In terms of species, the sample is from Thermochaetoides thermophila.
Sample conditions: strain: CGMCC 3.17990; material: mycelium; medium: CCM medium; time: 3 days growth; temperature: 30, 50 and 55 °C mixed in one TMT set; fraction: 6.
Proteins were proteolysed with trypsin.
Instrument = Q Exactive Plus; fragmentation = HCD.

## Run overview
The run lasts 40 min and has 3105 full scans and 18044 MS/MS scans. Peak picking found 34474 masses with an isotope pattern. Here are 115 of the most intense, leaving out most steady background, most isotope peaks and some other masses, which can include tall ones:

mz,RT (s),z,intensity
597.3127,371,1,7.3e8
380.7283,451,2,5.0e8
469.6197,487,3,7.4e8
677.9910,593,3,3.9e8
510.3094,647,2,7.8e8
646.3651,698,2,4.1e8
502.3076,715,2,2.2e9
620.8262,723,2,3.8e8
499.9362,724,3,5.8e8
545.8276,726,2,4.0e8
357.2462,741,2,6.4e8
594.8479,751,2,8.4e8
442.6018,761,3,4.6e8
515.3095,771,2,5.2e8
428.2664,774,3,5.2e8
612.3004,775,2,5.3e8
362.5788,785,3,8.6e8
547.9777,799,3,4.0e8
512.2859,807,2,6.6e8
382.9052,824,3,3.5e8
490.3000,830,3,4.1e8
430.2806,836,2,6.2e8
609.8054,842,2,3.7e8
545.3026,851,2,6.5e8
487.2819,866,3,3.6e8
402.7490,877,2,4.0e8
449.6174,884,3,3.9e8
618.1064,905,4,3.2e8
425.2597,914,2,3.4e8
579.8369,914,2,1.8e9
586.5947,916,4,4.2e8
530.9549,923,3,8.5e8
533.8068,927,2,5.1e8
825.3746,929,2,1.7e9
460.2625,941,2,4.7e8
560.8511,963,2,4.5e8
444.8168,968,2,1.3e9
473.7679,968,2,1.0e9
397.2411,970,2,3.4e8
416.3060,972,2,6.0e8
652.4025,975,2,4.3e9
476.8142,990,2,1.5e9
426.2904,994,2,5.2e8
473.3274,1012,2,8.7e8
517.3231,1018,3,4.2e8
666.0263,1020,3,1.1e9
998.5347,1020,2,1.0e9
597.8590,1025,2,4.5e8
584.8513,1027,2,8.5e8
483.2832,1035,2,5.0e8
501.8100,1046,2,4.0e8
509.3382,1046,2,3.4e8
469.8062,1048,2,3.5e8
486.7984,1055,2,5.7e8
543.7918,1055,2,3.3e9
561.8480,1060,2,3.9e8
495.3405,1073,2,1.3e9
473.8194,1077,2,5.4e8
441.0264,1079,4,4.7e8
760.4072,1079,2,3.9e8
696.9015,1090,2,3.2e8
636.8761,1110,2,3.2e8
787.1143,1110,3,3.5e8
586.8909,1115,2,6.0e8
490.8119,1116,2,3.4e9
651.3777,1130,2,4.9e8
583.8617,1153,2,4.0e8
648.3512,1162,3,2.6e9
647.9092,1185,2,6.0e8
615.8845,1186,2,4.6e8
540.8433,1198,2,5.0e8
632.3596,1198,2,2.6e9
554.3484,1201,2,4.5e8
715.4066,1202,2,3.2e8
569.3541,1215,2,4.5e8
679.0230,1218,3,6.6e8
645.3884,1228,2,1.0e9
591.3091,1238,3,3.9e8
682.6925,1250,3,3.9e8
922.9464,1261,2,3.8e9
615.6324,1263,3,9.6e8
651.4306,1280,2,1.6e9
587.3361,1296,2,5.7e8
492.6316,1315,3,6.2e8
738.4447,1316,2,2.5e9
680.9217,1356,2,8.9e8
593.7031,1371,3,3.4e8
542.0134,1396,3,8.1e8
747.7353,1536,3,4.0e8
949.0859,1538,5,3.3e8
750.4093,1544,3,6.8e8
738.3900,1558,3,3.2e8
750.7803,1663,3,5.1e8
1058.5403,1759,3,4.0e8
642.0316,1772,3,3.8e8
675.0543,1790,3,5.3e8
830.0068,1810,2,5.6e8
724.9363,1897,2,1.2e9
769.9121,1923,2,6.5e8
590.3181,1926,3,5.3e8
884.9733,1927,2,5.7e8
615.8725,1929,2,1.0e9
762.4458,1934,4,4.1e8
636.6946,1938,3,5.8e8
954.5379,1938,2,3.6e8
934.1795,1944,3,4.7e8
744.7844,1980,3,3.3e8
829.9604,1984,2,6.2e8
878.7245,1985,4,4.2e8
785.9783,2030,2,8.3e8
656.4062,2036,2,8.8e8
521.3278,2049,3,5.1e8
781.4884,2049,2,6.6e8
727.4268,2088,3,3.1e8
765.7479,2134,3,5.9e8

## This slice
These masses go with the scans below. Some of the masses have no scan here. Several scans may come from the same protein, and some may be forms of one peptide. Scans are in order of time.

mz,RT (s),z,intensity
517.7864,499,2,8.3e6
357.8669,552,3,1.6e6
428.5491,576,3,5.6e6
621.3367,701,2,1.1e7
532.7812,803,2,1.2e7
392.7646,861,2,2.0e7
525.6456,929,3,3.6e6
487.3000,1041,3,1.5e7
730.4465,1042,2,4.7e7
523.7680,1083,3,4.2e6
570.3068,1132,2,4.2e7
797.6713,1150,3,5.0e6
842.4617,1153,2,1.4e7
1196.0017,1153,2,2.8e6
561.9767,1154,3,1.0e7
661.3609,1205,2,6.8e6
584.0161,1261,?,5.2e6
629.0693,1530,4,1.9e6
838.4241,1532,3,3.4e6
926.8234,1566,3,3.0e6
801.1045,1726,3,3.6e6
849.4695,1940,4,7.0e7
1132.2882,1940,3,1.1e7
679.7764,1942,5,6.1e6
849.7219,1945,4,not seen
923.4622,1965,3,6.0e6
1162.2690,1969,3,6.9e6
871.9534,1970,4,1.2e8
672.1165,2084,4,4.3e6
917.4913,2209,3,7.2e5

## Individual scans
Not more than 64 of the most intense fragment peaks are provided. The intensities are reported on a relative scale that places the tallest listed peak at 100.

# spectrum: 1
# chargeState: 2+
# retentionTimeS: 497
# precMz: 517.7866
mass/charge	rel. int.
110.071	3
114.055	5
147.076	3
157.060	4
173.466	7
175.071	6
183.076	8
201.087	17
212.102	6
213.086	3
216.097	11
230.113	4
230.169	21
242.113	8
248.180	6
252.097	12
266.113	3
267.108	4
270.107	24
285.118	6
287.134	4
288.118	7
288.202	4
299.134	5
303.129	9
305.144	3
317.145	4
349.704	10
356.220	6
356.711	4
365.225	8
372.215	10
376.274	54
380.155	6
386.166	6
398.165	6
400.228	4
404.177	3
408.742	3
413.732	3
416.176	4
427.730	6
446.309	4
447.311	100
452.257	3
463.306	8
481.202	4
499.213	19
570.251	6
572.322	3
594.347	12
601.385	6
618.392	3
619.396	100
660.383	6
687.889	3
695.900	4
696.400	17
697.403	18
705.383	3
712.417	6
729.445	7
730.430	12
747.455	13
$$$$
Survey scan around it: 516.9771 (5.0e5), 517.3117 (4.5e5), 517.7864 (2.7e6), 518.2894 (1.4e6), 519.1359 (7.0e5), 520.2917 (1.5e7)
Annotation: y1 +K[TMT6plex] at 376.274; y2 +A at 447.311; y4 +TA at 619.396; y5 +Q at 747.455; b1 +[Acetyl]-A at 114.055; b2 +S at 201.087; b3 +S at 288.118; b4 +Q at 416.176; y4-H2O at 601.385; y5-H2O at 729.445; y5-NH3 at 730.430; y5-H2O²⁺ at 365.225; y6-H2O²⁺ at 408.742; y7-H2O²⁺ at 452.257; b2-H2O at 183.076; b3-H2O at 270.107; b4-H2O at 398.165; b5-H2O at 499.213; b6-H2O at 570.251; internal-SS-CO at 147.076; internal-SS-H2O at 157.060; internal-SS at 175.071; internal-QT-H2O at 212.102; internal-SQ at 216.097; internal-QT at 230.113; internal-SSQ-H2O at 285.118; internal-SQT-H2O at 299.134; internal-SSQ at 303.129; internal-SQT at 317.145; internal-SSQT at 404.177; tag ion at 230.169
Call: [Acetyl]-ASSQTAAK[TMT6plex]
P(correct): 0.99

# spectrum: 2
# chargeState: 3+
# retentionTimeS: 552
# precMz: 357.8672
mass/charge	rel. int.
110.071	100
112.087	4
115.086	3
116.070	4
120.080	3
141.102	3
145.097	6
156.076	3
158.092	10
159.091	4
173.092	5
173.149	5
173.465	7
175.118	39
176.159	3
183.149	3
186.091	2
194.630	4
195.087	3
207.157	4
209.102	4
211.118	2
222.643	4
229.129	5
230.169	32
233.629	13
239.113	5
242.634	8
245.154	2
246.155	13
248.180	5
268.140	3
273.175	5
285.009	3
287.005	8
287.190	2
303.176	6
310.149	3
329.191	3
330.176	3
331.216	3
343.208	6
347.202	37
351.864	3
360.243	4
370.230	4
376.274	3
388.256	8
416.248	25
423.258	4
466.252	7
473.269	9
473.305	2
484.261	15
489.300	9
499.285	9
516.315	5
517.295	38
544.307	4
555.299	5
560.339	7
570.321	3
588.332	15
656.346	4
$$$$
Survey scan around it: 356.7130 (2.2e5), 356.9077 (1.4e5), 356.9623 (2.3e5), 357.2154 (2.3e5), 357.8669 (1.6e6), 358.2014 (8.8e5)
Annotation: y1 +R at 175.118; y2 +A at 246.155; y3 +T at 347.202; y4 +H at 484.261; y4²⁺ at 242.634; y5 +A at 555.299; y6 +T at 656.346; b1 +[TMT6plex]-W at 416.248; b2 +T at 517.295; b3 +A at 588.332; y1-NH3 at 158.092; y2-NH3 at 229.129; y3-H2O at 329.191; y3-NH3 at 330.176; y4-H2O at 466.252; y4-H2O²⁺ at 233.629; b2-H2O at 499.285; b3-H2O at 570.321; a1 at 388.256; a2 at 489.300; a3 at 560.339; prec-H2O³⁺ at 351.864; internal-TA-CO at 145.097; internal-TA at 173.092; internal-AH at 209.102; internal-HT-CO at 211.118; internal-HT at 239.113; internal-TAH at 310.149; immonium H at 110.071; immonium R-NH3 at 112.087; immonium W at 159.091; tag ion at 230.169
Call: [TMT6plex]-WTAHTAR
P(correct): 0.99

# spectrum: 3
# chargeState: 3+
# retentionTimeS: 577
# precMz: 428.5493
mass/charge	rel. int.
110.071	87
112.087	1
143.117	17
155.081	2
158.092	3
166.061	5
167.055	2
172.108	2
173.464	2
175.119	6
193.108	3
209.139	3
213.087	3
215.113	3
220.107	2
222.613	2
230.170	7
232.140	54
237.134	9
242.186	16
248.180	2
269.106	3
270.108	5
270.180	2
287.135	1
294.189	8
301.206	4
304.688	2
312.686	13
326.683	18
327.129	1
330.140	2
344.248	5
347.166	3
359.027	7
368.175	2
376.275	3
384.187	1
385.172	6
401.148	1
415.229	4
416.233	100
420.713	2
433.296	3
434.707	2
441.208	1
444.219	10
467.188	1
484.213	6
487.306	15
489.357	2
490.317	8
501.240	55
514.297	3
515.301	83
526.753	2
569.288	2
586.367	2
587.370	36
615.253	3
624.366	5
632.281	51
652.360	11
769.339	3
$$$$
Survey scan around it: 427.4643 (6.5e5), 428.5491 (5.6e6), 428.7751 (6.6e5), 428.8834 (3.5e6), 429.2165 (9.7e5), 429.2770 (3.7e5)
Annotation: y1 +R at 175.119; y2 +G at 232.140; y3 +D at 347.166; y4 +P at 444.219; y4²⁺ at 222.613; y5 +G at 501.240; y6 +M at 632.281; y7 +H at 769.339; y7²⁺ at 385.172; y8²⁺ +V at 434.707; b1 +[TMT6plex]-A at 301.206; b2 +D at 416.233; b3 +V at 515.301; b4 +H at 652.360; b4²⁺ at 326.683; b6²⁺ +MG at 420.713; b8²⁺ +PD at 526.753; y1-NH3 at 158.092; y2-NH3 at 215.113; y3-NH3 at 330.140; y5-NH3 at 484.213; y6-NH3 at 615.253; a3 at 487.306; a4 at 624.366; internal-GP at 155.081; internal-VH-CO at 209.139; internal-PD at 213.087; internal-VH at 237.134; internal-HM at 269.106; internal-GPD at 270.108; internal-GPDG at 327.129; internal-VHM at 368.175; internal-MGPD at 401.148; immonium H at 110.071; immonium R-NH3 at 112.087; tag ion at 230.170
Call: [TMT6plex]-ADVHMGPDGR
P(correct): 0.99

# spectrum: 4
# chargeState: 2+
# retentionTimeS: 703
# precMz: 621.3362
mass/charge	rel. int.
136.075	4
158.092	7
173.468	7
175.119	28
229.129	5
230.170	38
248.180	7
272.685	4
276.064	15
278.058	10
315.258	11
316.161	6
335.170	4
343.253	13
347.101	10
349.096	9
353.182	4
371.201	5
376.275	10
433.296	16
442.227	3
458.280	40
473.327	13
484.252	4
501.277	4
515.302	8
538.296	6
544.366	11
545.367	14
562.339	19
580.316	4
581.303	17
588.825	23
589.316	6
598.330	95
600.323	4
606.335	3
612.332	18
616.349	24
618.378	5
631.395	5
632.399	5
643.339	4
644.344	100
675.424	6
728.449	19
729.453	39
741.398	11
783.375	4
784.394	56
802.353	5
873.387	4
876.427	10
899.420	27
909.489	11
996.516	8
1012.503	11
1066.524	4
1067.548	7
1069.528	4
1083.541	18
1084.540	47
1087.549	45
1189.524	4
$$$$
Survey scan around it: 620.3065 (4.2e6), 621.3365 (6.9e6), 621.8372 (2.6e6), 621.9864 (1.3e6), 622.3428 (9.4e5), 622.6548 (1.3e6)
Annotation: y1 +R at 175.119; y5 at 501.277; y6 +P at 598.330; y8 +GE at 784.394; y9 +D at 899.420; b1 +[TMT6plex]-L at 343.253; b2 +D at 458.280; b3 +G at 515.302; b4 +E at 644.344; b5 +P at 741.398; b7 +PA at 909.489; b8 +S at 996.516; b9 +A at 1067.548; y1-NH3 at 158.092; y2-NH3 at 229.129; y3-NH3 at 316.161; y5-NH3 at 484.252; y6-H2O at 580.316; y6-NH3 at 581.303; a1 at 315.258; a4 at 616.349; prec-H2O²⁺ at 612.332; internal-PPAS at 353.182; tag ion at 230.170
Call: [TMT6plex]-LDGEPPASAR
P(correct): 0.99

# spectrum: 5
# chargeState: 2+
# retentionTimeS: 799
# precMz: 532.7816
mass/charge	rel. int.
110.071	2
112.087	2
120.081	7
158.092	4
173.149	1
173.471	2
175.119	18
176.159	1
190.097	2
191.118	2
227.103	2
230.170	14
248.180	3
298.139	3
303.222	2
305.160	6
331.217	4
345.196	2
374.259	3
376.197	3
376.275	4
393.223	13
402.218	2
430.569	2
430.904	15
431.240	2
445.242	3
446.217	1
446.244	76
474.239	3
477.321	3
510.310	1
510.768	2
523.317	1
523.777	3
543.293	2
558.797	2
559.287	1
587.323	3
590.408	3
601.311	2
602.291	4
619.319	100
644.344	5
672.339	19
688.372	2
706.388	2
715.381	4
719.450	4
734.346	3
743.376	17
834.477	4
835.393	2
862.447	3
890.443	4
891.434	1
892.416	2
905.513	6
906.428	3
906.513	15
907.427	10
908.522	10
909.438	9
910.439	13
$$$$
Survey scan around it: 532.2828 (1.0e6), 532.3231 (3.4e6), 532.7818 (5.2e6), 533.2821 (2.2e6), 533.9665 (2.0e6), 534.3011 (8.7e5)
Annotation: y1 +R at 175.119; y3 +AF at 393.223; y5 +PE at 619.319; y6 +D at 734.346; b1 +[TMT6plex]-T at 331.217; b2 +D at 446.244; b3 +P at 543.293; b4 +E at 672.339; b5 +A at 743.376; b6 +F at 890.443; y1-NH3 at 158.092; y2-NH3 at 305.160; y3-NH3 at 376.197; y5-H2O at 601.311; y5-NH3 at 602.291; a1 at 303.222; a4 at 644.344; a5 at 715.381; a6 at 862.447; prec-H2O²⁺ at 523.777; internal-PE at 227.103; internal-PEA at 298.139; immonium R-NH3 at 112.087; immonium F at 120.081; tag ion at 230.170
Call: [TMT6plex]-TDPEAFR
P(correct): 0.99

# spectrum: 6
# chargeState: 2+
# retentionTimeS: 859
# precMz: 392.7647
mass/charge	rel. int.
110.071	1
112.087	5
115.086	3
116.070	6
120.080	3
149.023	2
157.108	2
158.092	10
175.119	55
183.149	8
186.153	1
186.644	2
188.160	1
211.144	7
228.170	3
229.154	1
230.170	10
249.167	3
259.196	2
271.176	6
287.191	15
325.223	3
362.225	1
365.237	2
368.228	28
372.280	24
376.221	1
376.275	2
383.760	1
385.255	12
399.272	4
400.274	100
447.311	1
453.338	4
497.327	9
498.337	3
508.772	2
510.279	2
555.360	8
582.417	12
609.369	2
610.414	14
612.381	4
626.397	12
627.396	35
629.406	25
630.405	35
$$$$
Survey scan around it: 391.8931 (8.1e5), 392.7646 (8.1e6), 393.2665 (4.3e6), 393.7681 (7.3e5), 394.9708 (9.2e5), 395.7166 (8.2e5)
Annotation: no assignments
Call: none found

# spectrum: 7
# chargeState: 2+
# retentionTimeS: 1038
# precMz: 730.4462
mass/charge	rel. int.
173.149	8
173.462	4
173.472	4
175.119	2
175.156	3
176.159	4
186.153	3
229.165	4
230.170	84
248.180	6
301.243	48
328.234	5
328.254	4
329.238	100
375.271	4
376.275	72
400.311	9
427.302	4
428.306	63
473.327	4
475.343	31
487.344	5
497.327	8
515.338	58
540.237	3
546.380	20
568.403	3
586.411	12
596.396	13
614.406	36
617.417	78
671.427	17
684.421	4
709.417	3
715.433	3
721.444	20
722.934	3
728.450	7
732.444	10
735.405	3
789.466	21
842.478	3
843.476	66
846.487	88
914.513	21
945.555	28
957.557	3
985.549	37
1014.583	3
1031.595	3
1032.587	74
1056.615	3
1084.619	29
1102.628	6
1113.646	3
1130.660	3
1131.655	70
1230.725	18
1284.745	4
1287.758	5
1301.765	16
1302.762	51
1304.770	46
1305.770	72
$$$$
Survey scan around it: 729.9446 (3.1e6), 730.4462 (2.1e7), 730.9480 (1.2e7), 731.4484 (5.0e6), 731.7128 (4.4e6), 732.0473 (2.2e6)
Annotation: y1 +K[TMT6plex] at 376.275; y2 +V at 475.343; y3 +A at 546.380; y4 +A at 617.417; y5 +D at 732.444; y6 +G at 789.466; y7 +G at 846.487; y8 +V at 945.555; y9 +S at 1032.587; y10 +V at 1131.655; b1 +[TMT6plex]-V at 329.238; b2 +V at 428.306; b3 +S at 515.338; b4 +V at 614.406; b5 +G at 671.427; b6 +G at 728.450; b7 +D at 843.476; b8 +A at 914.513; b9 +A at 985.549; b10 +V at 1084.619; y9-H2O at 1014.583; y10-H2O at 1113.646; b3-H2O at 497.327; b4-H2O at 596.396; a1 at 301.243; a2 at 400.311; a3 at 487.344; a4 at 586.411; a9 at 957.557; prec-H2O²⁺ at 721.444; tag ion at 230.170
Call: [TMT6plex]-VVSVGGDAAVK[TMT6plex]
P(correct): 0.99

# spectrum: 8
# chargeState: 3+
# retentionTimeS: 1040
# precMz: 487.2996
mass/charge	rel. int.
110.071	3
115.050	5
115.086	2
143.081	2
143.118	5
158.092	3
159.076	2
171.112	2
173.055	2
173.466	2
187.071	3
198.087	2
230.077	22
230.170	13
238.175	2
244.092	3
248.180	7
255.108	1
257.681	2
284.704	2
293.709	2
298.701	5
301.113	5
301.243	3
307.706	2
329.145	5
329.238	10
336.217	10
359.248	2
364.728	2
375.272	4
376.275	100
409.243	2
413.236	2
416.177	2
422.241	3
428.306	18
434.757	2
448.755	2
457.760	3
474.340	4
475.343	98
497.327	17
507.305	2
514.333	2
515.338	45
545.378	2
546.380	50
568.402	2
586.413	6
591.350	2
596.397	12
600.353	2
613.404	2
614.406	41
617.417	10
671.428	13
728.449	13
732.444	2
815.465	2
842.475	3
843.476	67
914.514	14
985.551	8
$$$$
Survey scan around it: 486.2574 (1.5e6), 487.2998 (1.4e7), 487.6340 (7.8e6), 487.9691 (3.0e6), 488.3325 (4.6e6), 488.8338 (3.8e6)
Same neutral mass as scan 7, in a different charge state and at about the same time. Shared peaks include that scan's b7, b8, b9, y1, y2, y3, y4 and y5.
Annotation: y1 +K[TMT6plex] at 376.275; y2 +V at 475.343; y2²⁺ at 238.175; y3 +A at 546.380; y4 +A at 617.417; y5 +D at 732.444; b1 +[TMT6plex]-V at 329.238; b2 +V at 428.306; b3 +S at 515.338; b4 +V at 614.406; b5 +G at 671.428; b6 +G at 728.449; b7 +D at 843.476; b8 +A at 914.514; b9 +A at 985.551; y1-NH3 at 359.248; b3-H2O at 497.327; b4-H2O at 596.397; a1 at 301.243; a4 at 586.413; internal-GG at 115.050; internal-AA-CO at 115.086; internal-AA at 143.081; internal-AV-CO at 143.118; internal-DA-CO at 159.076; internal-AV at 171.112; internal-GD at 173.055; internal-DA at 187.071; internal-GGD at 230.077; internal-GDA at 244.092; internal-GGDA at 301.113; internal-VGGD at 329.145; tag ion at 230.170
Call: [TMT6plex]-VVSVGGDAAVK[TMT6plex]
P(correct): 0.99

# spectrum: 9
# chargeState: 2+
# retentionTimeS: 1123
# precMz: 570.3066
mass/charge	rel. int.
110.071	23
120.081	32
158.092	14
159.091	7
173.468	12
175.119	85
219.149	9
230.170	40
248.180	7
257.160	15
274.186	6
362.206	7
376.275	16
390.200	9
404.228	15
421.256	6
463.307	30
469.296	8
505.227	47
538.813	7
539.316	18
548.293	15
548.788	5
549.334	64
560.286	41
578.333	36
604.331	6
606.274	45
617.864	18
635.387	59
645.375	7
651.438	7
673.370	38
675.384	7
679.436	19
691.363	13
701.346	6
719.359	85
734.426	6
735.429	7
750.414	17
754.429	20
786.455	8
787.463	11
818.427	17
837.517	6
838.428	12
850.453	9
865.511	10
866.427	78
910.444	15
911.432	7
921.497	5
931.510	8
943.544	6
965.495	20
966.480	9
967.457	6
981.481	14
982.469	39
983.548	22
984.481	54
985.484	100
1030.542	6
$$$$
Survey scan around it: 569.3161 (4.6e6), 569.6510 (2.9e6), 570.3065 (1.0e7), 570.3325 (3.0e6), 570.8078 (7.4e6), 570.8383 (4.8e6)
Annotation: y1 +R at 175.119; y2 +V at 274.186; y3 +F at 421.256; y5 +TI at 635.387; y6 +D at 750.414; b1 +[TMT6plex]-C[Carbamidomethyl] at 390.200; b2 +D at 505.227; b3 +T at 606.274; b4 +I at 719.359; b5 +F at 866.427; b6 +V at 965.495; y1-NH3 at 158.092; y2-NH3 at 257.160; y3-NH3 at 404.228; b4-H2O at 701.346; a1 at 362.206; a4 at 691.363; a5 at 838.428; immonium F at 120.081; tag ion at 230.170
Call: [TMT6plex]-C[Carbamidomethyl]DTIFVR
P(correct): 0.99

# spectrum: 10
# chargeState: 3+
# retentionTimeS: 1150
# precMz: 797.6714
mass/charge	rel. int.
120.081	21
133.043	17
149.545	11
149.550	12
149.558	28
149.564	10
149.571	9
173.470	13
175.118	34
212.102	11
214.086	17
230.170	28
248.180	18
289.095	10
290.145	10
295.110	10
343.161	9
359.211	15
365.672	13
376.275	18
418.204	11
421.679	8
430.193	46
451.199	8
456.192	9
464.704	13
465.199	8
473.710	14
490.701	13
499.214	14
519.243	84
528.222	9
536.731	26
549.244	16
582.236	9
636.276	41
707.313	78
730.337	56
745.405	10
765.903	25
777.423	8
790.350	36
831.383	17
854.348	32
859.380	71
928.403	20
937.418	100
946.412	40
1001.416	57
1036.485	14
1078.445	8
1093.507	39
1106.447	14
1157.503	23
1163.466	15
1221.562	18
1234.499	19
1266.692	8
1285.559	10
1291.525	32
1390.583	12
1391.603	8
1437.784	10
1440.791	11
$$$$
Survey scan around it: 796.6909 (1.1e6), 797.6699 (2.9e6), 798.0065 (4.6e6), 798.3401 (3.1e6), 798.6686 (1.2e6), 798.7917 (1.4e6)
Annotation: y1 +R at 175.118; y2 +D at 290.145; y3 +Q at 418.204; y4 +M at 549.244; y5 +S at 636.276; y6 +A at 707.313; y7 +M[Oxidation] at 854.348; y8 +F at 1001.416; y10 +GV at 1157.503; y12 +GA at 1285.559; b1 +[TMT6plex]-E at 359.211; b2 +C[Carbamidomethyl] at 519.243; b4 +PN at 730.337; b5 +E at 859.380; b6 +S at 946.412; b7 +C[Carbamidomethyl] at 1106.447; b8 +G at 1163.466; b9 +A at 1234.499; b10 +G at 1291.525; b11 +V at 1390.583; y7-CH4SO at 790.350; y8-CH4SO at 937.418; y9-CH4SO at 1036.485; y10-CH4SO at 1093.507; y12-CH4SO at 1221.562; b6-H2O at 928.403; a5 at 831.383; a7 at 1078.445; internal-PN at 212.102; internal-C[Carbamidomethyl]GA at 289.095; internal-FM[Oxidation] at 295.110; internal-GVFM[Oxidation] at 451.199; immonium F at 120.081; immonium C(cam) at 133.043; tag ion at 230.170
Call: [TMT6plex]-EC[Carbamidomethyl]PNESC[Carbamidomethyl]GAGVFM[Oxidation]ASMQDR
P(correct): 0.99

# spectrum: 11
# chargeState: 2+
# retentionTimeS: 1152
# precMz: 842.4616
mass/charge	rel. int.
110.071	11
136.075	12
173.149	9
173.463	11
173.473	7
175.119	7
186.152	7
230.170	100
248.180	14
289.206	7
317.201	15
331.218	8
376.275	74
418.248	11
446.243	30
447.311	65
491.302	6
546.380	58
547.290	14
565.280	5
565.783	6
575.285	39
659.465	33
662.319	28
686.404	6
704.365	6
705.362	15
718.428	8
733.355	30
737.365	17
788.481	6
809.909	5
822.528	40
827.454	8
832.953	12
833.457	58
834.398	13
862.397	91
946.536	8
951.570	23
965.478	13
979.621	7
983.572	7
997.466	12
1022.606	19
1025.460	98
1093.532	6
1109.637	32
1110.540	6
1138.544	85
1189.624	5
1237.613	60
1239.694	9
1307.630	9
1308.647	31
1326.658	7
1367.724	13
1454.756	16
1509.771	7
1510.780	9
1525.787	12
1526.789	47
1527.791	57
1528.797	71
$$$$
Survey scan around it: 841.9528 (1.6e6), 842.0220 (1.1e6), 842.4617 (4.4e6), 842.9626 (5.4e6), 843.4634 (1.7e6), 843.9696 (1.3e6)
Annotation: y1 +K[TMT6plex] at 376.275; y2 +A at 447.311; y3 +V at 546.380; y4 +I at 659.465; y5 +Y at 822.528; y6 +E at 951.570; y7 +A at 1022.606; y8 +S at 1109.637; y10 +EE at 1367.724; b1 +[TMT6plex]-S at 317.201; b2 +E at 446.243; b3 +E at 575.285; b4 +S at 662.319; b5 +A at 733.355; b6 +E at 862.397; b7 +Y at 1025.460; b8 +I at 1138.544; b9 +V at 1237.613; b10 +A at 1308.647; a1 at 289.206; a2 at 418.248; a3 at 547.290; a5 at 705.362; a6 at 834.398; a7 at 997.466; prec-H2O²⁺ at 833.457; immonium Y at 136.075; tag ion at 230.170
Call: [TMT6plex]-SEESAEYIVAK[TMT6plex]
P(correct): 0.99

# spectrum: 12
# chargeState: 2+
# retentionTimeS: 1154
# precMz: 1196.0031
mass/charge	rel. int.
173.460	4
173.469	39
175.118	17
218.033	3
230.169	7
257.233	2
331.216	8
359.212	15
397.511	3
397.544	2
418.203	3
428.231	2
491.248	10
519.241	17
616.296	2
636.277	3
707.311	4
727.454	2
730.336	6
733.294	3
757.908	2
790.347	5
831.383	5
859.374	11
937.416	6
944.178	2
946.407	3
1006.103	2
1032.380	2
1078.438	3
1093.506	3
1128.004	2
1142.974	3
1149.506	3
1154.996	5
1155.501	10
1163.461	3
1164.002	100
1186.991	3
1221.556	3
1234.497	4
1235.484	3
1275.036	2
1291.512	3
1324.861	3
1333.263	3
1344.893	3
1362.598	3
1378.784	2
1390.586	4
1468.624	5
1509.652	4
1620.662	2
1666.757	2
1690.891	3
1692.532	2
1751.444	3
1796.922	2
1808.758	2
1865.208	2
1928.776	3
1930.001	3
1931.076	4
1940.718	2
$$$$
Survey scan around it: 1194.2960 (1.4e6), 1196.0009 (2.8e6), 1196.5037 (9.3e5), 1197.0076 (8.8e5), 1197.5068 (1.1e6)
The same neutral mass as scan 10, in a different charge state and at about the same time. Recurring here: scan 10's b8, b9, b10, b11, y1, y3, y5 and y6.
Annotation: y1 +R at 175.118; y3 +QD at 418.203; y5 +SM at 636.277; y6 +A at 707.311; b1 +[TMT6plex]-E at 359.212; b2 +C[Carbamidomethyl] at 519.241; b3 +P at 616.296; b4 +N at 730.336; b5 +E at 859.374; b6 +S at 946.407; b8 +C[Carbamidomethyl]G at 1163.461; b9 +A at 1234.497; b10 +G at 1291.512; b11 +V at 1390.586; y7-CH4SO at 790.347; y8-CH4SO at 937.416; y10-CH4SO at 1093.506; y12-CH4SO at 1221.556; y14-CH4SO at 1468.624; y17-CH4SO at 1808.758; a1 at 331.216; a2 at 491.248; a5 at 831.383; a11 at 1362.598; prec-CH4SO²⁺ at 1164.002; prec-H2O²⁺ at 1186.991; tag ion at 230.169
Call: [TMT6plex]-EC[Carbamidomethyl]PNESC[Carbamidomethyl]GAGVFM[Oxidation]ASMQDR
P(correct): 0.98

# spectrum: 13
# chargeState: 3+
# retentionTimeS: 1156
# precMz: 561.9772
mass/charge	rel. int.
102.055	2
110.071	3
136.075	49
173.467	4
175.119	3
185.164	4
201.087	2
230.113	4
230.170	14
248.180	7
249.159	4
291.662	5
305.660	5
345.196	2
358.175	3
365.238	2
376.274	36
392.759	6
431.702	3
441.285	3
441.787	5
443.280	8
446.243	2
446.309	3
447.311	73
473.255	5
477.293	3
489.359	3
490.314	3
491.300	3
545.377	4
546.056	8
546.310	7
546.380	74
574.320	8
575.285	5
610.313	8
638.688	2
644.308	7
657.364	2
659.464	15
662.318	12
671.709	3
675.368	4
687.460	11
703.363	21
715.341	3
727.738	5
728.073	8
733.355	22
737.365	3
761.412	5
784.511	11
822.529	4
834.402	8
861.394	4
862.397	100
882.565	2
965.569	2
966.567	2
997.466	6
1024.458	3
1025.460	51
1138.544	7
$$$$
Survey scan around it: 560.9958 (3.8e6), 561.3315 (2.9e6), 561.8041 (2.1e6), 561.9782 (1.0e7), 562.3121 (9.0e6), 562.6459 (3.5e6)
The same neutral mass as scan 11, at another charge and at about the same time. Recurring here: that scan's b6, b7, b8, y1, y2, y3, y4 and y5.
Annotation: y1 +K[TMT6plex] at 376.274; y2 +A at 447.311; y3 +V at 546.380; y4 +I at 659.464; y5 +Y at 822.529; b2 +[TMT6plex]-SE at 446.243; b3 +E at 575.285; b4 +S at 662.318; b5 +A at 733.355; b6 +E at 862.397; b7 +Y at 1025.460; b8 +I at 1138.544; b4-H2O at 644.308; b5-H2O at 715.341; a6 at 834.402; a7 at 997.466; internal-AE at 201.087; immonium E at 102.055; immonium Y at 136.075; tag ion at 230.170
Call: [TMT6plex]-SEESAEYIVAK[TMT6plex]
P(correct): 0.99
Further peaks fit a co-eluting peptide: [TMT6plex]-AAAMEPPPPTLK[TMT6plex] (3+), giving b3 at 443.280; y2 at 489.359; b4 at 574.320; y4 at 687.460; b5 at 703.363; y5 at 784.511

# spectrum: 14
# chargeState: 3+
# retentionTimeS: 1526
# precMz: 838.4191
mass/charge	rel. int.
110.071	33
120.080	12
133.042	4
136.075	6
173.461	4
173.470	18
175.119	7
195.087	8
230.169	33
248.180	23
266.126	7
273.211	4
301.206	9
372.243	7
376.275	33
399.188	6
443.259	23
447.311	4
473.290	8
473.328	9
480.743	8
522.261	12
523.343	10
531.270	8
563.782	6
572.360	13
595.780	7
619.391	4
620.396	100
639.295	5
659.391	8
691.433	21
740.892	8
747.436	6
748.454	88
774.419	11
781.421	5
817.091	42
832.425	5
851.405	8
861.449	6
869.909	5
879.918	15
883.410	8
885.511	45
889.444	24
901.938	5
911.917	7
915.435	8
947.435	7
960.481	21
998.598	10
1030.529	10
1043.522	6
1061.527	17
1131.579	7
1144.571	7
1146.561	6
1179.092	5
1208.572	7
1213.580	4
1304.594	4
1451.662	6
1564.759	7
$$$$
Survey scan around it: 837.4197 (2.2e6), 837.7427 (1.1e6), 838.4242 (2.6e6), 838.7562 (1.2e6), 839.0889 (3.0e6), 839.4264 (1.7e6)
Annotation: y1 +K[TMT6plex] at 376.275; y2 +F at 523.343; y3 +P at 620.396; y4 +A at 691.433; y5 +G at 748.454; y6 +H at 885.511; y6²⁺ at 443.259; y7 +L at 998.598; b1 +[TMT6plex]-A at 301.206; b2 +A at 372.243; b3 +T at 473.290; b4 +V at 572.360; b5 +S at 659.391; b6 +D at 774.419; b7 +D at 889.444; b8 +A at 960.481; b9 +T at 1061.527; b10 +M[Oxidation] at 1208.572; b14²⁺ at 883.410; b15²⁺ +G at 911.917; b16²⁺ +A at 947.435; b9-H2O at 1043.522; b10-CH4SO at 1144.571; b11-CH4SO at 1304.594; b12-CH4SO at 1451.662; a1 at 273.211; a7 at 861.449; prec-CH4SO³⁺ at 817.091; prec-H2O³⁺ at 832.425; internal-HG at 195.087; internal-HGA at 266.126; immonium H at 110.071; immonium F at 120.080; immonium C(cam) at 133.042; tag ion at 230.169
Call: [TMT6plex]-AATVSDDATM[Oxidation]C[Carbamidomethyl]FLHGAPFK[TMT6plex]
P(correct): 0.99

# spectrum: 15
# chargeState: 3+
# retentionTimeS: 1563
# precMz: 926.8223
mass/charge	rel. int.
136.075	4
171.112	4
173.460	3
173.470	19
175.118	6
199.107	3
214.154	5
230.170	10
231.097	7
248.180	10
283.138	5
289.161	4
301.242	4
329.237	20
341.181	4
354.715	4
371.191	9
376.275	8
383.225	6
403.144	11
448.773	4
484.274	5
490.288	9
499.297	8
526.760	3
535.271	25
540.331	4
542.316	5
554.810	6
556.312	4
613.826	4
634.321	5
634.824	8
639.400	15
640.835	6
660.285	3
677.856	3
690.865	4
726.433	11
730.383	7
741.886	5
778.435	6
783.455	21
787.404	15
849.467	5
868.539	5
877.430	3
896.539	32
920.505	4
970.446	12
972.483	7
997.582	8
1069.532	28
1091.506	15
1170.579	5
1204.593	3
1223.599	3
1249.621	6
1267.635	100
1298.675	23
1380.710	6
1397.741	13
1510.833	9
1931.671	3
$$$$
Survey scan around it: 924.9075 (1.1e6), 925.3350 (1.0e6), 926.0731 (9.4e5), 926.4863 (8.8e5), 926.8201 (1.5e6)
Annotation: y1 +R at 175.118; y3 +GG at 289.161; y8 at 730.383; y9 +G at 787.404; y11 +GQ at 972.483; y12 +P at 1069.532; y12²⁺ at 535.271; y13 +T at 1170.579; y14 +P at 1267.635; y14²⁺ at 634.321; y15 +I at 1380.710; y15²⁺ at 690.865; b1 +[TMT6plex]-V at 329.237; b4 +PGG at 540.331; b5 +V at 639.400; b6 +S at 726.433; b7 +G at 783.455; b8 +L at 896.539; b9 +T at 997.582; b12 +EGD at 1298.675; b13 +V at 1397.741; b14 +I at 1510.833; y12-NH3²⁺ at 526.760; y14-H2O at 1249.621; a1 at 301.242; a8 at 868.539; internal-GL at 171.112; internal-PT at 199.107; internal-TE at 231.097; internal-PGQ at 283.138; internal-TEGD at 403.144; tag ion at 230.170; y14²⁺ iso1 at 634.824
Call: [TMT6plex]-VPGGVSGLTEGDVIPTPGQGPSSGLGGR isolated at M+1
P(correct): 0.99

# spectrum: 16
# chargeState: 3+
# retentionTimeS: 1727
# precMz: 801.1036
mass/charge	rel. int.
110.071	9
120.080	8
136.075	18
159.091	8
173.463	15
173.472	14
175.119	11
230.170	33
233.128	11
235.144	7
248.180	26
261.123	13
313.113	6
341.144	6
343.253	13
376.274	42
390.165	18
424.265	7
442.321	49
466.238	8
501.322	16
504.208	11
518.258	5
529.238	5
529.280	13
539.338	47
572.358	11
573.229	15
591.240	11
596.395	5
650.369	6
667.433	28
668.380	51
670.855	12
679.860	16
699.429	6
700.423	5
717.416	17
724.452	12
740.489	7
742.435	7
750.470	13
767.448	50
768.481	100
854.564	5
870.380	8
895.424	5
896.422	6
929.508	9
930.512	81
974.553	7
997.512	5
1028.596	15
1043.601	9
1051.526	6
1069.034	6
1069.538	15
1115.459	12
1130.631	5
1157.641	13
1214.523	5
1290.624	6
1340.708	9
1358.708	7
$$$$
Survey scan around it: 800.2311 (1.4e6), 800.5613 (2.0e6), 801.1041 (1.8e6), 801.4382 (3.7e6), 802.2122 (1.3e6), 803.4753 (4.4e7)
Annotation: y1 +K[TMT6plex] at 376.274; y2 +Y at 539.338; y3 +E at 668.380; y4 +V at 767.448; y5 +Y at 930.512; y6 +I at 1043.601; y7 +S at 1130.631; b1 +[TMT6plex]-L at 343.253; b2 +V at 442.321; b4 +PG at 596.395; b5 +A at 667.433; b6 +T at 768.481; b8 +PY at 1028.596; b9 +E at 1157.641; b11 +NS at 1358.708; y3-H2O at 650.369; b6-H2O at 750.470; b11-H2O at 1340.708; a6 at 740.489; internal-PY-CO at 233.128; internal-PY at 261.123; internal-PYE at 390.165; internal-PYEN at 504.208; internal-PYENS at 591.240; immonium Y at 136.075; tag ion at 230.170
Call: [TMT6plex]-LVPGATPYENSIYVEYK[TMT6plex]
P(correct): 0.99

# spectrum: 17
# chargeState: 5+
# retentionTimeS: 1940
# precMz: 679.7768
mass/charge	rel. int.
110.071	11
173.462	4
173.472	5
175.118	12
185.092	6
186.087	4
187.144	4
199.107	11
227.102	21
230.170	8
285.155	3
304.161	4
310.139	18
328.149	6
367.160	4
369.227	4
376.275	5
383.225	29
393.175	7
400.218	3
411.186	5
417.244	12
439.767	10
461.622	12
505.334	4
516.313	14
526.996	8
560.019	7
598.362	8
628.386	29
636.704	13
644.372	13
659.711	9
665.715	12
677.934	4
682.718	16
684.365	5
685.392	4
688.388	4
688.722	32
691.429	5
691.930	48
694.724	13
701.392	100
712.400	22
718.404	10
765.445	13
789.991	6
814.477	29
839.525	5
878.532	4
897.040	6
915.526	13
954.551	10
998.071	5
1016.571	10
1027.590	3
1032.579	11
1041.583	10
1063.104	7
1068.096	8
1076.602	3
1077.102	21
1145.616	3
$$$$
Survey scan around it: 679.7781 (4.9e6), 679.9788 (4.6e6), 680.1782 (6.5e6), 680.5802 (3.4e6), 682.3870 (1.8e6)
Annotation: y1 +R at 175.118; y2 +E at 304.161; y3 +L at 417.244; y4 +V at 516.313; y5 +Q at 644.372; y6 +G at 701.392; y7 +L at 814.477; y8 +T at 915.526; y9 +T at 1016.571; y10 +E at 1145.616; b4 at 628.386; b5 +H at 765.445; b5²⁺ at 383.225; b6 +I at 878.532; b6²⁺ at 439.767; b8²⁺ +FK[TMT6plex] at 691.930; b8³⁺ at 461.622; b10²⁺ +PV at 789.991; b10³⁺ at 526.996; b11²⁺ +V at 839.525; b11³⁺ at 560.019; b12²⁺ +D at 897.040; b12³⁺ at 598.362; b13²⁺ +D at 954.551; b13³⁺ at 636.704; b14²⁺ +S at 998.071; b14³⁺ at 665.715; b15²⁺ +S at 1041.583; b15³⁺ at 694.724; b16²⁺ +A at 1077.102; b16³⁺ at 718.404; y3-NH3 at 400.218; y6-NH3 at 684.365; b15-H2O²⁺ at 1032.579; b16-H2O²⁺ at 1068.096; internal-GQ at 186.087; internal-PE-CO at 199.107; internal-PE at 227.102; internal-GQV at 285.155; internal-PET-H2O at 310.139; internal-PET at 328.149; internal-FK[TMT6plex] at 505.334; immonium H at 110.071; tag ion at 230.170
Call: [TMT6plex]-GLLDHIFK[TMT6plex]PVVDDSSAPETTLGQVLER
P(correct): 0.99

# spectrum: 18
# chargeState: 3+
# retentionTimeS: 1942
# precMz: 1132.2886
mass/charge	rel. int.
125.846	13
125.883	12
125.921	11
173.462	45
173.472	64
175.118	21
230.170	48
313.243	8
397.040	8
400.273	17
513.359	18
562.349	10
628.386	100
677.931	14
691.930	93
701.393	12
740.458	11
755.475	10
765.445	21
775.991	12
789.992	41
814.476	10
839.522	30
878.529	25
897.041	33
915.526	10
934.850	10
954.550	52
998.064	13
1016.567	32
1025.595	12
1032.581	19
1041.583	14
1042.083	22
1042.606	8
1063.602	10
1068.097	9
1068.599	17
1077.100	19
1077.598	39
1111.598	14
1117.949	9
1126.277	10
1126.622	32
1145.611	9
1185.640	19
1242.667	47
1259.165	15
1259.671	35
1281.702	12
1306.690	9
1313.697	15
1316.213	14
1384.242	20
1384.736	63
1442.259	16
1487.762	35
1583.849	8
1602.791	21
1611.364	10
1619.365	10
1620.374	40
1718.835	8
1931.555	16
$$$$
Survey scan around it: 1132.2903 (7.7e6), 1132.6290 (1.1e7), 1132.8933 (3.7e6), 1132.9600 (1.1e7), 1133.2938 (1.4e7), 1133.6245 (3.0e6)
The same neutral mass as scan 17, in a different charge state and at about the same time. Recurring here: that scan's b15²⁺, b16²⁺, y1, y6, y7, y8, y9 and y10.
Annotation: y1 +R at 175.118; y6 at 701.393; y7 +L at 814.476; y8 +T at 915.526; y9 +T at 1016.567; y10 +E at 1145.611; y11 +P at 1242.667; y12 +A at 1313.697; y14 +SS at 1487.762; y15 +D at 1602.791; y20²⁺ at 1185.640; y21²⁺ +F at 1259.165; y23²⁺ +HI at 1384.242; b2 +[TMT6plex]-GL at 400.273; b3 +L at 513.359; b4 +D at 628.386; b5 +H at 765.445; b6 +I at 878.529; b7 +F at 1025.595; b8²⁺ +K[TMT6plex] at 691.930; b9²⁺ +P at 740.458; b10²⁺ +V at 789.992; b11²⁺ +V at 839.522; b12²⁺ +D at 897.041; b13²⁺ +D at 954.550; b14²⁺ +S at 998.064; b15²⁺ +S at 1041.583; b16²⁺ +A at 1077.100; y22-H2O²⁺ at 1306.690; b15-H2O²⁺ at 1032.581; b16-H2O²⁺ at 1068.097; b16-NH3²⁺ at 1068.599; prec-H2O³⁺ at 1126.277; prec-NH3³⁺ at 1126.622; internal-HIFK[TMT6plex] at 755.475; tag ion at 230.170; b15²⁺ iso1 at 1042.083; b16²⁺ iso1 at 1077.598; y21²⁺ iso1 at 1259.671; y23²⁺ iso1 at 1384.736
Call: [TMT6plex]-GLLDHIFK[TMT6plex]PVVDDSSAPETTLGQVLER
P(correct): 0.99

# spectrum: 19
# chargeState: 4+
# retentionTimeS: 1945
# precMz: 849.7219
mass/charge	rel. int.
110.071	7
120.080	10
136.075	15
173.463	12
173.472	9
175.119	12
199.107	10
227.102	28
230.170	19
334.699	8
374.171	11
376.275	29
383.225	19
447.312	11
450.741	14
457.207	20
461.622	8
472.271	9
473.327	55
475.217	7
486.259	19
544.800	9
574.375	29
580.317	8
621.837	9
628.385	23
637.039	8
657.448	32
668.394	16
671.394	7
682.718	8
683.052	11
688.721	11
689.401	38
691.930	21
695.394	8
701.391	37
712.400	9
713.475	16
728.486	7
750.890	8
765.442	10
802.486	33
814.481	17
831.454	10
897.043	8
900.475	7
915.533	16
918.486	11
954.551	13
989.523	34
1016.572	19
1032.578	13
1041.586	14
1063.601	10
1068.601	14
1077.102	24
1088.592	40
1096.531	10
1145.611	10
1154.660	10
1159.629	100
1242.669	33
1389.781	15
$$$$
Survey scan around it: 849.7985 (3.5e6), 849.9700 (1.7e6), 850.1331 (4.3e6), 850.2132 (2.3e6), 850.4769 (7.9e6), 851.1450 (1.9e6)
Annotation: y1 +R at 175.119; y6 at 701.391; y7 +L at 814.481; y8 +T at 915.533; y9 +T at 1016.572; y10 +E at 1145.611; y11 +P at 1242.669; y11²⁺ at 621.837; b4 at 628.385; b5 +H at 765.442; b5²⁺ at 383.225; b8²⁺ +IFK[TMT6plex] at 691.930; b8³⁺ at 461.622; b12²⁺ at 897.043; b13²⁺ +D at 954.551; b15²⁺ +SS at 1041.586; b16²⁺ +A at 1077.102; b15-H2O²⁺ at 1032.578; immonium H at 110.071; immonium F at 120.080; tag ion at 230.170
Call: [TMT6plex]-GLLDHIFK[TMT6plex]PVVDDSSAPETTLGQVLER isolated at M+1
P(correct): 0.99

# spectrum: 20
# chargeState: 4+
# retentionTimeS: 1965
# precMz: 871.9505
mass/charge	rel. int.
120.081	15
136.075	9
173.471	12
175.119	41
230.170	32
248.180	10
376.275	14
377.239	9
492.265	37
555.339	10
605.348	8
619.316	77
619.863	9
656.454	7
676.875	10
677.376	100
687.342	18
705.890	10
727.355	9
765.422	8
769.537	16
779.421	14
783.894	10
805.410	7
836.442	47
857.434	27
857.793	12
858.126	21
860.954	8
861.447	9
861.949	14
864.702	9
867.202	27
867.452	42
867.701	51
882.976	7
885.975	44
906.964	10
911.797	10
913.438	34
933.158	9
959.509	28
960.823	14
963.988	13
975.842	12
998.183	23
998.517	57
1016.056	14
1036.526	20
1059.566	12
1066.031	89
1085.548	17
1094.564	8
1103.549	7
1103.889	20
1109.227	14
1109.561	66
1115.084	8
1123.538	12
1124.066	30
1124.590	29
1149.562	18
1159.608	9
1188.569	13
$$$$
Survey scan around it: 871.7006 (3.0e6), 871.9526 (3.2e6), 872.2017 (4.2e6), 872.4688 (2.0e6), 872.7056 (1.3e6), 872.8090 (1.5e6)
Annotation: y1 +R at 175.119; y7 at 687.342; y9 +PE at 913.438; y12²⁺ +APR at 619.316; y14²⁺ +SE at 727.355; y15²⁺ +L at 783.894; y16²⁺ +F at 857.434; y17²⁺ +V at 906.964; y18²⁺ +N at 963.988; y20²⁺ +GF at 1066.031; y21²⁺ +D at 1123.538; y25³⁺ at 998.183; y26³⁺ +D at 1036.526; b1 +[TMT6plex]-F at 377.239; b2 +D at 492.265; b3 +I at 605.348; b5²⁺ +FK[TMT6plex] at 555.339; b6²⁺ +E at 619.863; b7²⁺ +D at 677.376; b8²⁺ +G at 705.890; b9²⁺ +F at 779.421; b10²⁺ +N at 836.442; b11²⁺ +V at 885.975; b12²⁺ +F at 959.509; b13²⁺ +L at 1016.056; b14²⁺ +S at 1059.566; b16²⁺ +EA at 1159.608; b18³⁺ +PR at 857.793; b20³⁺ +PE at 933.158; b22³⁺ +GA at 975.842; b26³⁺ at 1103.889; y11-NH3 at 1149.562; b15-H2O²⁺ at 1115.084; prec-H2O⁴⁺ at 867.202; prec-NH3⁴⁺ at 867.452; immonium F at 120.081; tag ion at 230.170; b18³⁺ iso1 at 858.126; prec-NH3⁴⁺ iso1 at 867.701; y25³⁺ iso1 at 998.517
Call: [TMT6plex]-FDIFK[TMT6plex]EDGFNVFLSEAPRPEGAPASER isolated at M+1
P(correct): 0.99

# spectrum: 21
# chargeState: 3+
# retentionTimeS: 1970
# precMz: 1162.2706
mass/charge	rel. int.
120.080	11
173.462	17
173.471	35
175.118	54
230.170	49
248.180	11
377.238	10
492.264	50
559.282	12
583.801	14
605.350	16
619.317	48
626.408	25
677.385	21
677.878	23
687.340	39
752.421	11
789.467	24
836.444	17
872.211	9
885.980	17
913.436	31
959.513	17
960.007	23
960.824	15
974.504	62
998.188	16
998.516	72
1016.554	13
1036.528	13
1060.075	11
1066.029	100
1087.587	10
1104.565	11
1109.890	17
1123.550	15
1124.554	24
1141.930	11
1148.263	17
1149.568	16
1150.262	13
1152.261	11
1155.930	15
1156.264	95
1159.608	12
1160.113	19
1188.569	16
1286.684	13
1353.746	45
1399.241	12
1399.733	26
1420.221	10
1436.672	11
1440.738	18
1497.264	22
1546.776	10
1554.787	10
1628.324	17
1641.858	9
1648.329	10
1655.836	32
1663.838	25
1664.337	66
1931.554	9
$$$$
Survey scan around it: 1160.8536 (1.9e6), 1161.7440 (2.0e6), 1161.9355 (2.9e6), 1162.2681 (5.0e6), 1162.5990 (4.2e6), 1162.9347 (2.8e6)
Annotation: y1 +R at 175.118; y5 at 559.282; y7 +GA at 687.340; y9 +PE at 913.436; y11²⁺ +PR at 583.801; y12²⁺ +A at 619.317; y20²⁺ at 1066.029; y21²⁺ +D at 1123.550; y25³⁺ at 998.188; y26³⁺ +D at 1036.528; b1 +[TMT6plex]-F at 377.238; b2 +D at 492.264; b3 +I at 605.350; b4 +F at 752.421; b7 +K[TMT6plex]ED at 1353.746; b7²⁺ at 677.385; b10²⁺ +GFN at 836.444; b11²⁺ +V at 885.980; b12²⁺ +F at 959.513; b16²⁺ at 1159.608; b20²⁺ at 1399.241; y11-NH3 at 1149.568; y14-NH3 at 1436.672; prec-H2O³⁺ at 1155.930; prec-NH3³⁺ at 1156.264; immonium F at 120.080; tag ion at 230.170; b12²⁺ iso1 at 960.007; y25³⁺ iso1 at 998.516; b16²⁺ iso1 at 1160.113; b20²⁺ iso1 at 1399.733
Call: [TMT6plex]-FDIFK[TMT6plex]EDGFNVFLSEAPRPEGAPASER isolated at M+1
P(correct): 0.99

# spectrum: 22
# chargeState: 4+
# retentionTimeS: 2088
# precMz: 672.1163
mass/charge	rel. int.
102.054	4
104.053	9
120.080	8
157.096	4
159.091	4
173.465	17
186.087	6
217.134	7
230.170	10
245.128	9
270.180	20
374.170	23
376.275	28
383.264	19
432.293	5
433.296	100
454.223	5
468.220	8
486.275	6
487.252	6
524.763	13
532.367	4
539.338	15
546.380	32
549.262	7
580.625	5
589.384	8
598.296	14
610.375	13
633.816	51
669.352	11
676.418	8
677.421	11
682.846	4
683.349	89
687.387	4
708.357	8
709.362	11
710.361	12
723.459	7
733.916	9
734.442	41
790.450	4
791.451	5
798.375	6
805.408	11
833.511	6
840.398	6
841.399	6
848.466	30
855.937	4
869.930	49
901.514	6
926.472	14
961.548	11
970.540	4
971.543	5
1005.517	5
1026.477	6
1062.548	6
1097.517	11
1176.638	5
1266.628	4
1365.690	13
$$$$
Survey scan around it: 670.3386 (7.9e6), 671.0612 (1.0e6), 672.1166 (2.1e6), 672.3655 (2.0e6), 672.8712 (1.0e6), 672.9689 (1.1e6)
Annotation: y1 +K[TMT6plex] at 376.275; y2 +G at 433.296; y3 +L at 546.380; y4 +M at 677.421; y5 +G at 734.442; y6 +V at 833.511; b5 at 798.375; b6²⁺ +H at 468.220; b7²⁺ +L at 524.763; b8²⁺ +F at 598.296; b9 +A at 1266.628; b9²⁺ at 633.816; b10 +V at 1365.690; b10²⁺ at 683.349; b12²⁺ +PF at 805.408; b13²⁺ +E at 869.930; b14²⁺ +L at 926.472; internal-VG at 157.096; internal-AN at 186.087; internal-PF-CO at 217.134; internal-PF at 245.128; internal-LVG at 270.180; internal-PFE at 374.170; internal-PFEL at 487.252; immonium E at 102.054; immonium M at 104.053; immonium F at 120.080; tag ion at 230.170
Call: [TMT6plex]-DANHMHLFAVPFELVGMLGK[TMT6plex] isolated at M+1
P(correct): 0.99

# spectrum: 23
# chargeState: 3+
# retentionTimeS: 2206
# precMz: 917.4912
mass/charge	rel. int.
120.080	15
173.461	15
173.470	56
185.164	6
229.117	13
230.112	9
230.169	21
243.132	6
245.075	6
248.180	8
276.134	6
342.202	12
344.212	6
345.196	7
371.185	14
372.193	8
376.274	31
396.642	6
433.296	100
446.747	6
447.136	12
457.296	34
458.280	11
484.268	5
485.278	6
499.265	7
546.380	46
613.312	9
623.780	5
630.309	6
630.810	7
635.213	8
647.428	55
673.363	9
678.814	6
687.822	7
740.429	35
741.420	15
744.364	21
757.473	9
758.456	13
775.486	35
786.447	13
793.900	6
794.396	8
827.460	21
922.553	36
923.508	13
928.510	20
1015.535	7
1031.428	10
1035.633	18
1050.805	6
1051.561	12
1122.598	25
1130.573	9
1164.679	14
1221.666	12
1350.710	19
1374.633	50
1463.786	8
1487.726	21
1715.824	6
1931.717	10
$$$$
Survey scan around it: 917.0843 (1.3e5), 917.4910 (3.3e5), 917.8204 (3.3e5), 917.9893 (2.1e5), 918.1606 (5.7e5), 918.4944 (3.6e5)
Annotation: y1 +K[TMT6plex] at 376.274; y2 +G at 433.296; y3 +I at 546.380; y4 +T at 647.428; y5 +Q at 775.486; y6 +F at 922.553; y7 +L at 1035.633; y8 +E at 1164.679; b1 +[TMT6plex]-N at 344.212; b2 +L at 457.296; b4 +PW at 740.429; b5 +S at 827.460; b6 +T at 928.510; b7 +S at 1015.535; b8 +N[Deamidated] at 1130.573; b10 +ED at 1374.633; b11 +L at 1487.726; b13 +VE at 1715.824; y5-H2O at 757.473; y5-NH3 at 758.456; internal-DL at 229.117; internal-QT at 230.112; internal-EL at 243.132; internal-N[Deamidated]E at 245.075; internal-FQ at 276.134; internal-LVE at 342.202; internal-SN[Deamidated]ED at 447.136; immonium F at 120.080; tag ion at 230.169
Call: [TMT6plex]-NLPWSTSN[Deamidated]EDLVELFQTIGK[TMT6plex]
P(correct): 0.99

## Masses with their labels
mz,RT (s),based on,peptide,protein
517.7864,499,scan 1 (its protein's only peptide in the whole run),[Acetyl]-ASSQTAAK[TMT6plex],26S proteasome complex subunit SEM1 (G0S7X9) (rests on one peptide)
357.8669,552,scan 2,[TMT6plex]-WTAHTAR,Putative actin cortical patch component protein (G0S9J1)
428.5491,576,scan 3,[TMT6plex]-ADVHMGPDGR,RRM domain-containing protein (G0SB16)
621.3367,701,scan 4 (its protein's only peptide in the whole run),[TMT6plex]-LDGEPPASAR,PDZ GRASP-type domain-containing protein (G0SGT0) (rests on one peptide)
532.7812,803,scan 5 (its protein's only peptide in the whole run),[TMT6plex]-TDPEAFR,UV excision repair protein RAD23 (G0S673) (rests on one peptide)
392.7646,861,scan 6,unknown,-
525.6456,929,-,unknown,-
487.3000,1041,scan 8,[TMT6plex]-VVSVGGDAAVK[TMT6plex],Putative actin cortical patch component protein (G0S9J1)
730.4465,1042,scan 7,[TMT6plex]-VVSVGGDAAVK[TMT6plex],Putative actin cortical patch component protein (G0S9J1)
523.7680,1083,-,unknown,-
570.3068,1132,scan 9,[TMT6plex]-C[Carbamidomethyl]DTIFVR,RRM domain-containing protein (G0SB16)
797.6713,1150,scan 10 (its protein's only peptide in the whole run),[TMT6plex]-EC[Carbamidomethyl]PNESC[Carbamidomethyl]GAGVFM[Oxidation]ASMQDR,40S ribosomal protein S27a-like protein (G0S2X5) (rests on one peptide)
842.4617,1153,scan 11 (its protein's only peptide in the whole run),[TMT6plex]-SEESAEYIVAK[TMT6plex],26S proteasome regulatory subunit-like protein (G0S2A0) (rests on one peptide)
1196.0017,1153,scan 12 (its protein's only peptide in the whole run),[TMT6plex]-EC[Carbamidomethyl]PNESC[Carbamidomethyl]GAGVFM[Oxidation]ASMQDR,40S ribosomal protein S27a-like protein (G0S2X5) (rests on one peptide)
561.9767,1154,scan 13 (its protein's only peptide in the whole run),[TMT6plex]-SEESAEYIVAK[TMT6plex],26S proteasome regulatory subunit-like protein (G0S2A0) (rests on one peptide)
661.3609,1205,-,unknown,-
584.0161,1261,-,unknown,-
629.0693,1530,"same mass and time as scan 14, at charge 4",[TMT6plex]-AATVSDDATM[Oxidation]C[Carbamidomethyl]FLHGAPFK[TMT6plex],Putative actin cortical patch component protein (G0S9J1)
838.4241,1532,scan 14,[TMT6plex]-AATVSDDATM[Oxidation]C[Carbamidomethyl]FLHGAPFK[TMT6plex],Putative actin cortical patch component protein (G0S9J1)
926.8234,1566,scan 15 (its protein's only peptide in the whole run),[TMT6plex]-VPGGVSGLTEGDVIPTPGQGPSSGLGGR isolated at M+1,Kelch repeat-containing protein (G0S878) (rests on one peptide)
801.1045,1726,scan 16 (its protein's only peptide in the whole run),[TMT6plex]-LVPGATPYENSIYVEYK[TMT6plex],Aspartic-type endopeptidase-like protein (G0S1H4) (rests on one peptide)
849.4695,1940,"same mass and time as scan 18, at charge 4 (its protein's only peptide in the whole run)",[TMT6plex]-GLLDHIFK[TMT6plex]PVVDDSSAPETTLGQVLER,Putative mitochondrial outer membrane beta-barrel protein (G0S9N6) (rests on one peptide)
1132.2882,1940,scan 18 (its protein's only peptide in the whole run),[TMT6plex]-GLLDHIFK[TMT6plex]PVVDDSSAPETTLGQVLER,Putative mitochondrial outer membrane beta-barrel protein (G0S9N6) (rests on one peptide)
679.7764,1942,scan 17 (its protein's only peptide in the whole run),[TMT6plex]-GLLDHIFK[TMT6plex]PVVDDSSAPETTLGQVLER,Putative mitochondrial outer membrane beta-barrel protein (G0S9N6) (rests on one peptide)
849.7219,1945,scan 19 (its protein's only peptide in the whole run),[TMT6plex]-GLLDHIFK[TMT6plex]PVVDDSSAPETTLGQVLER isolated at M+1,Putative mitochondrial outer membrane beta-barrel protein (G0S9N6) (rests on one peptide)
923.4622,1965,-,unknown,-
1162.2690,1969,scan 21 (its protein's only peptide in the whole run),[TMT6plex]-FDIFK[TMT6plex]EDGFNVFLSEAPRPEGAPASER isolated at M+1,Putative mitochondrial outer membrane beta-barrel protein (G0S9N6) (rests on one peptide)
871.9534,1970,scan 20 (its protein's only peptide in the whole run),[TMT6plex]-FDIFK[TMT6plex]EDGFNVFLSEAPRPEGAPASER isolated at M+1,Putative mitochondrial outer membrane beta-barrel protein (G0S9N6) (rests on one peptide)
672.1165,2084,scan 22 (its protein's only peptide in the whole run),[TMT6plex]-DANHMHLFAVPFELVGMLGK[TMT6plex] isolated at M+1,Modin (G0S8B5) (rests on one peptide)
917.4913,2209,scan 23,[TMT6plex]-NLPWSTSN[Deamidated]EDLVELFQTIGK[TMT6plex],RRM domain-containing protein (G0SB16)

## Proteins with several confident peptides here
- Scans 2, 7, 8 and 14: 3 peptides of Putative actin cortical patch component protein (CTHT_0046070, G0S9J1, Chaetomium thermophilum). These scans cover residues 161-179, 534-540 and 595-605 of its 613 residues.
- Scans 3, 9 and 23: 3 peptides of RRM domain-containing protein (CTHT_0048550, G0SB16, Chaetomium thermophilum). These scans cover residues 392-401 and 512-538 of its 614 residues.
- Scans 17, 18, 19, 20 and 21: 2 peptides of Putative mitochondrial outer membrane beta-barrel protein (CTHT_0046540, G0S9N6, Chaetomium thermophilum). These scans cover residues 61-87 and 98-124 of its 510 residues.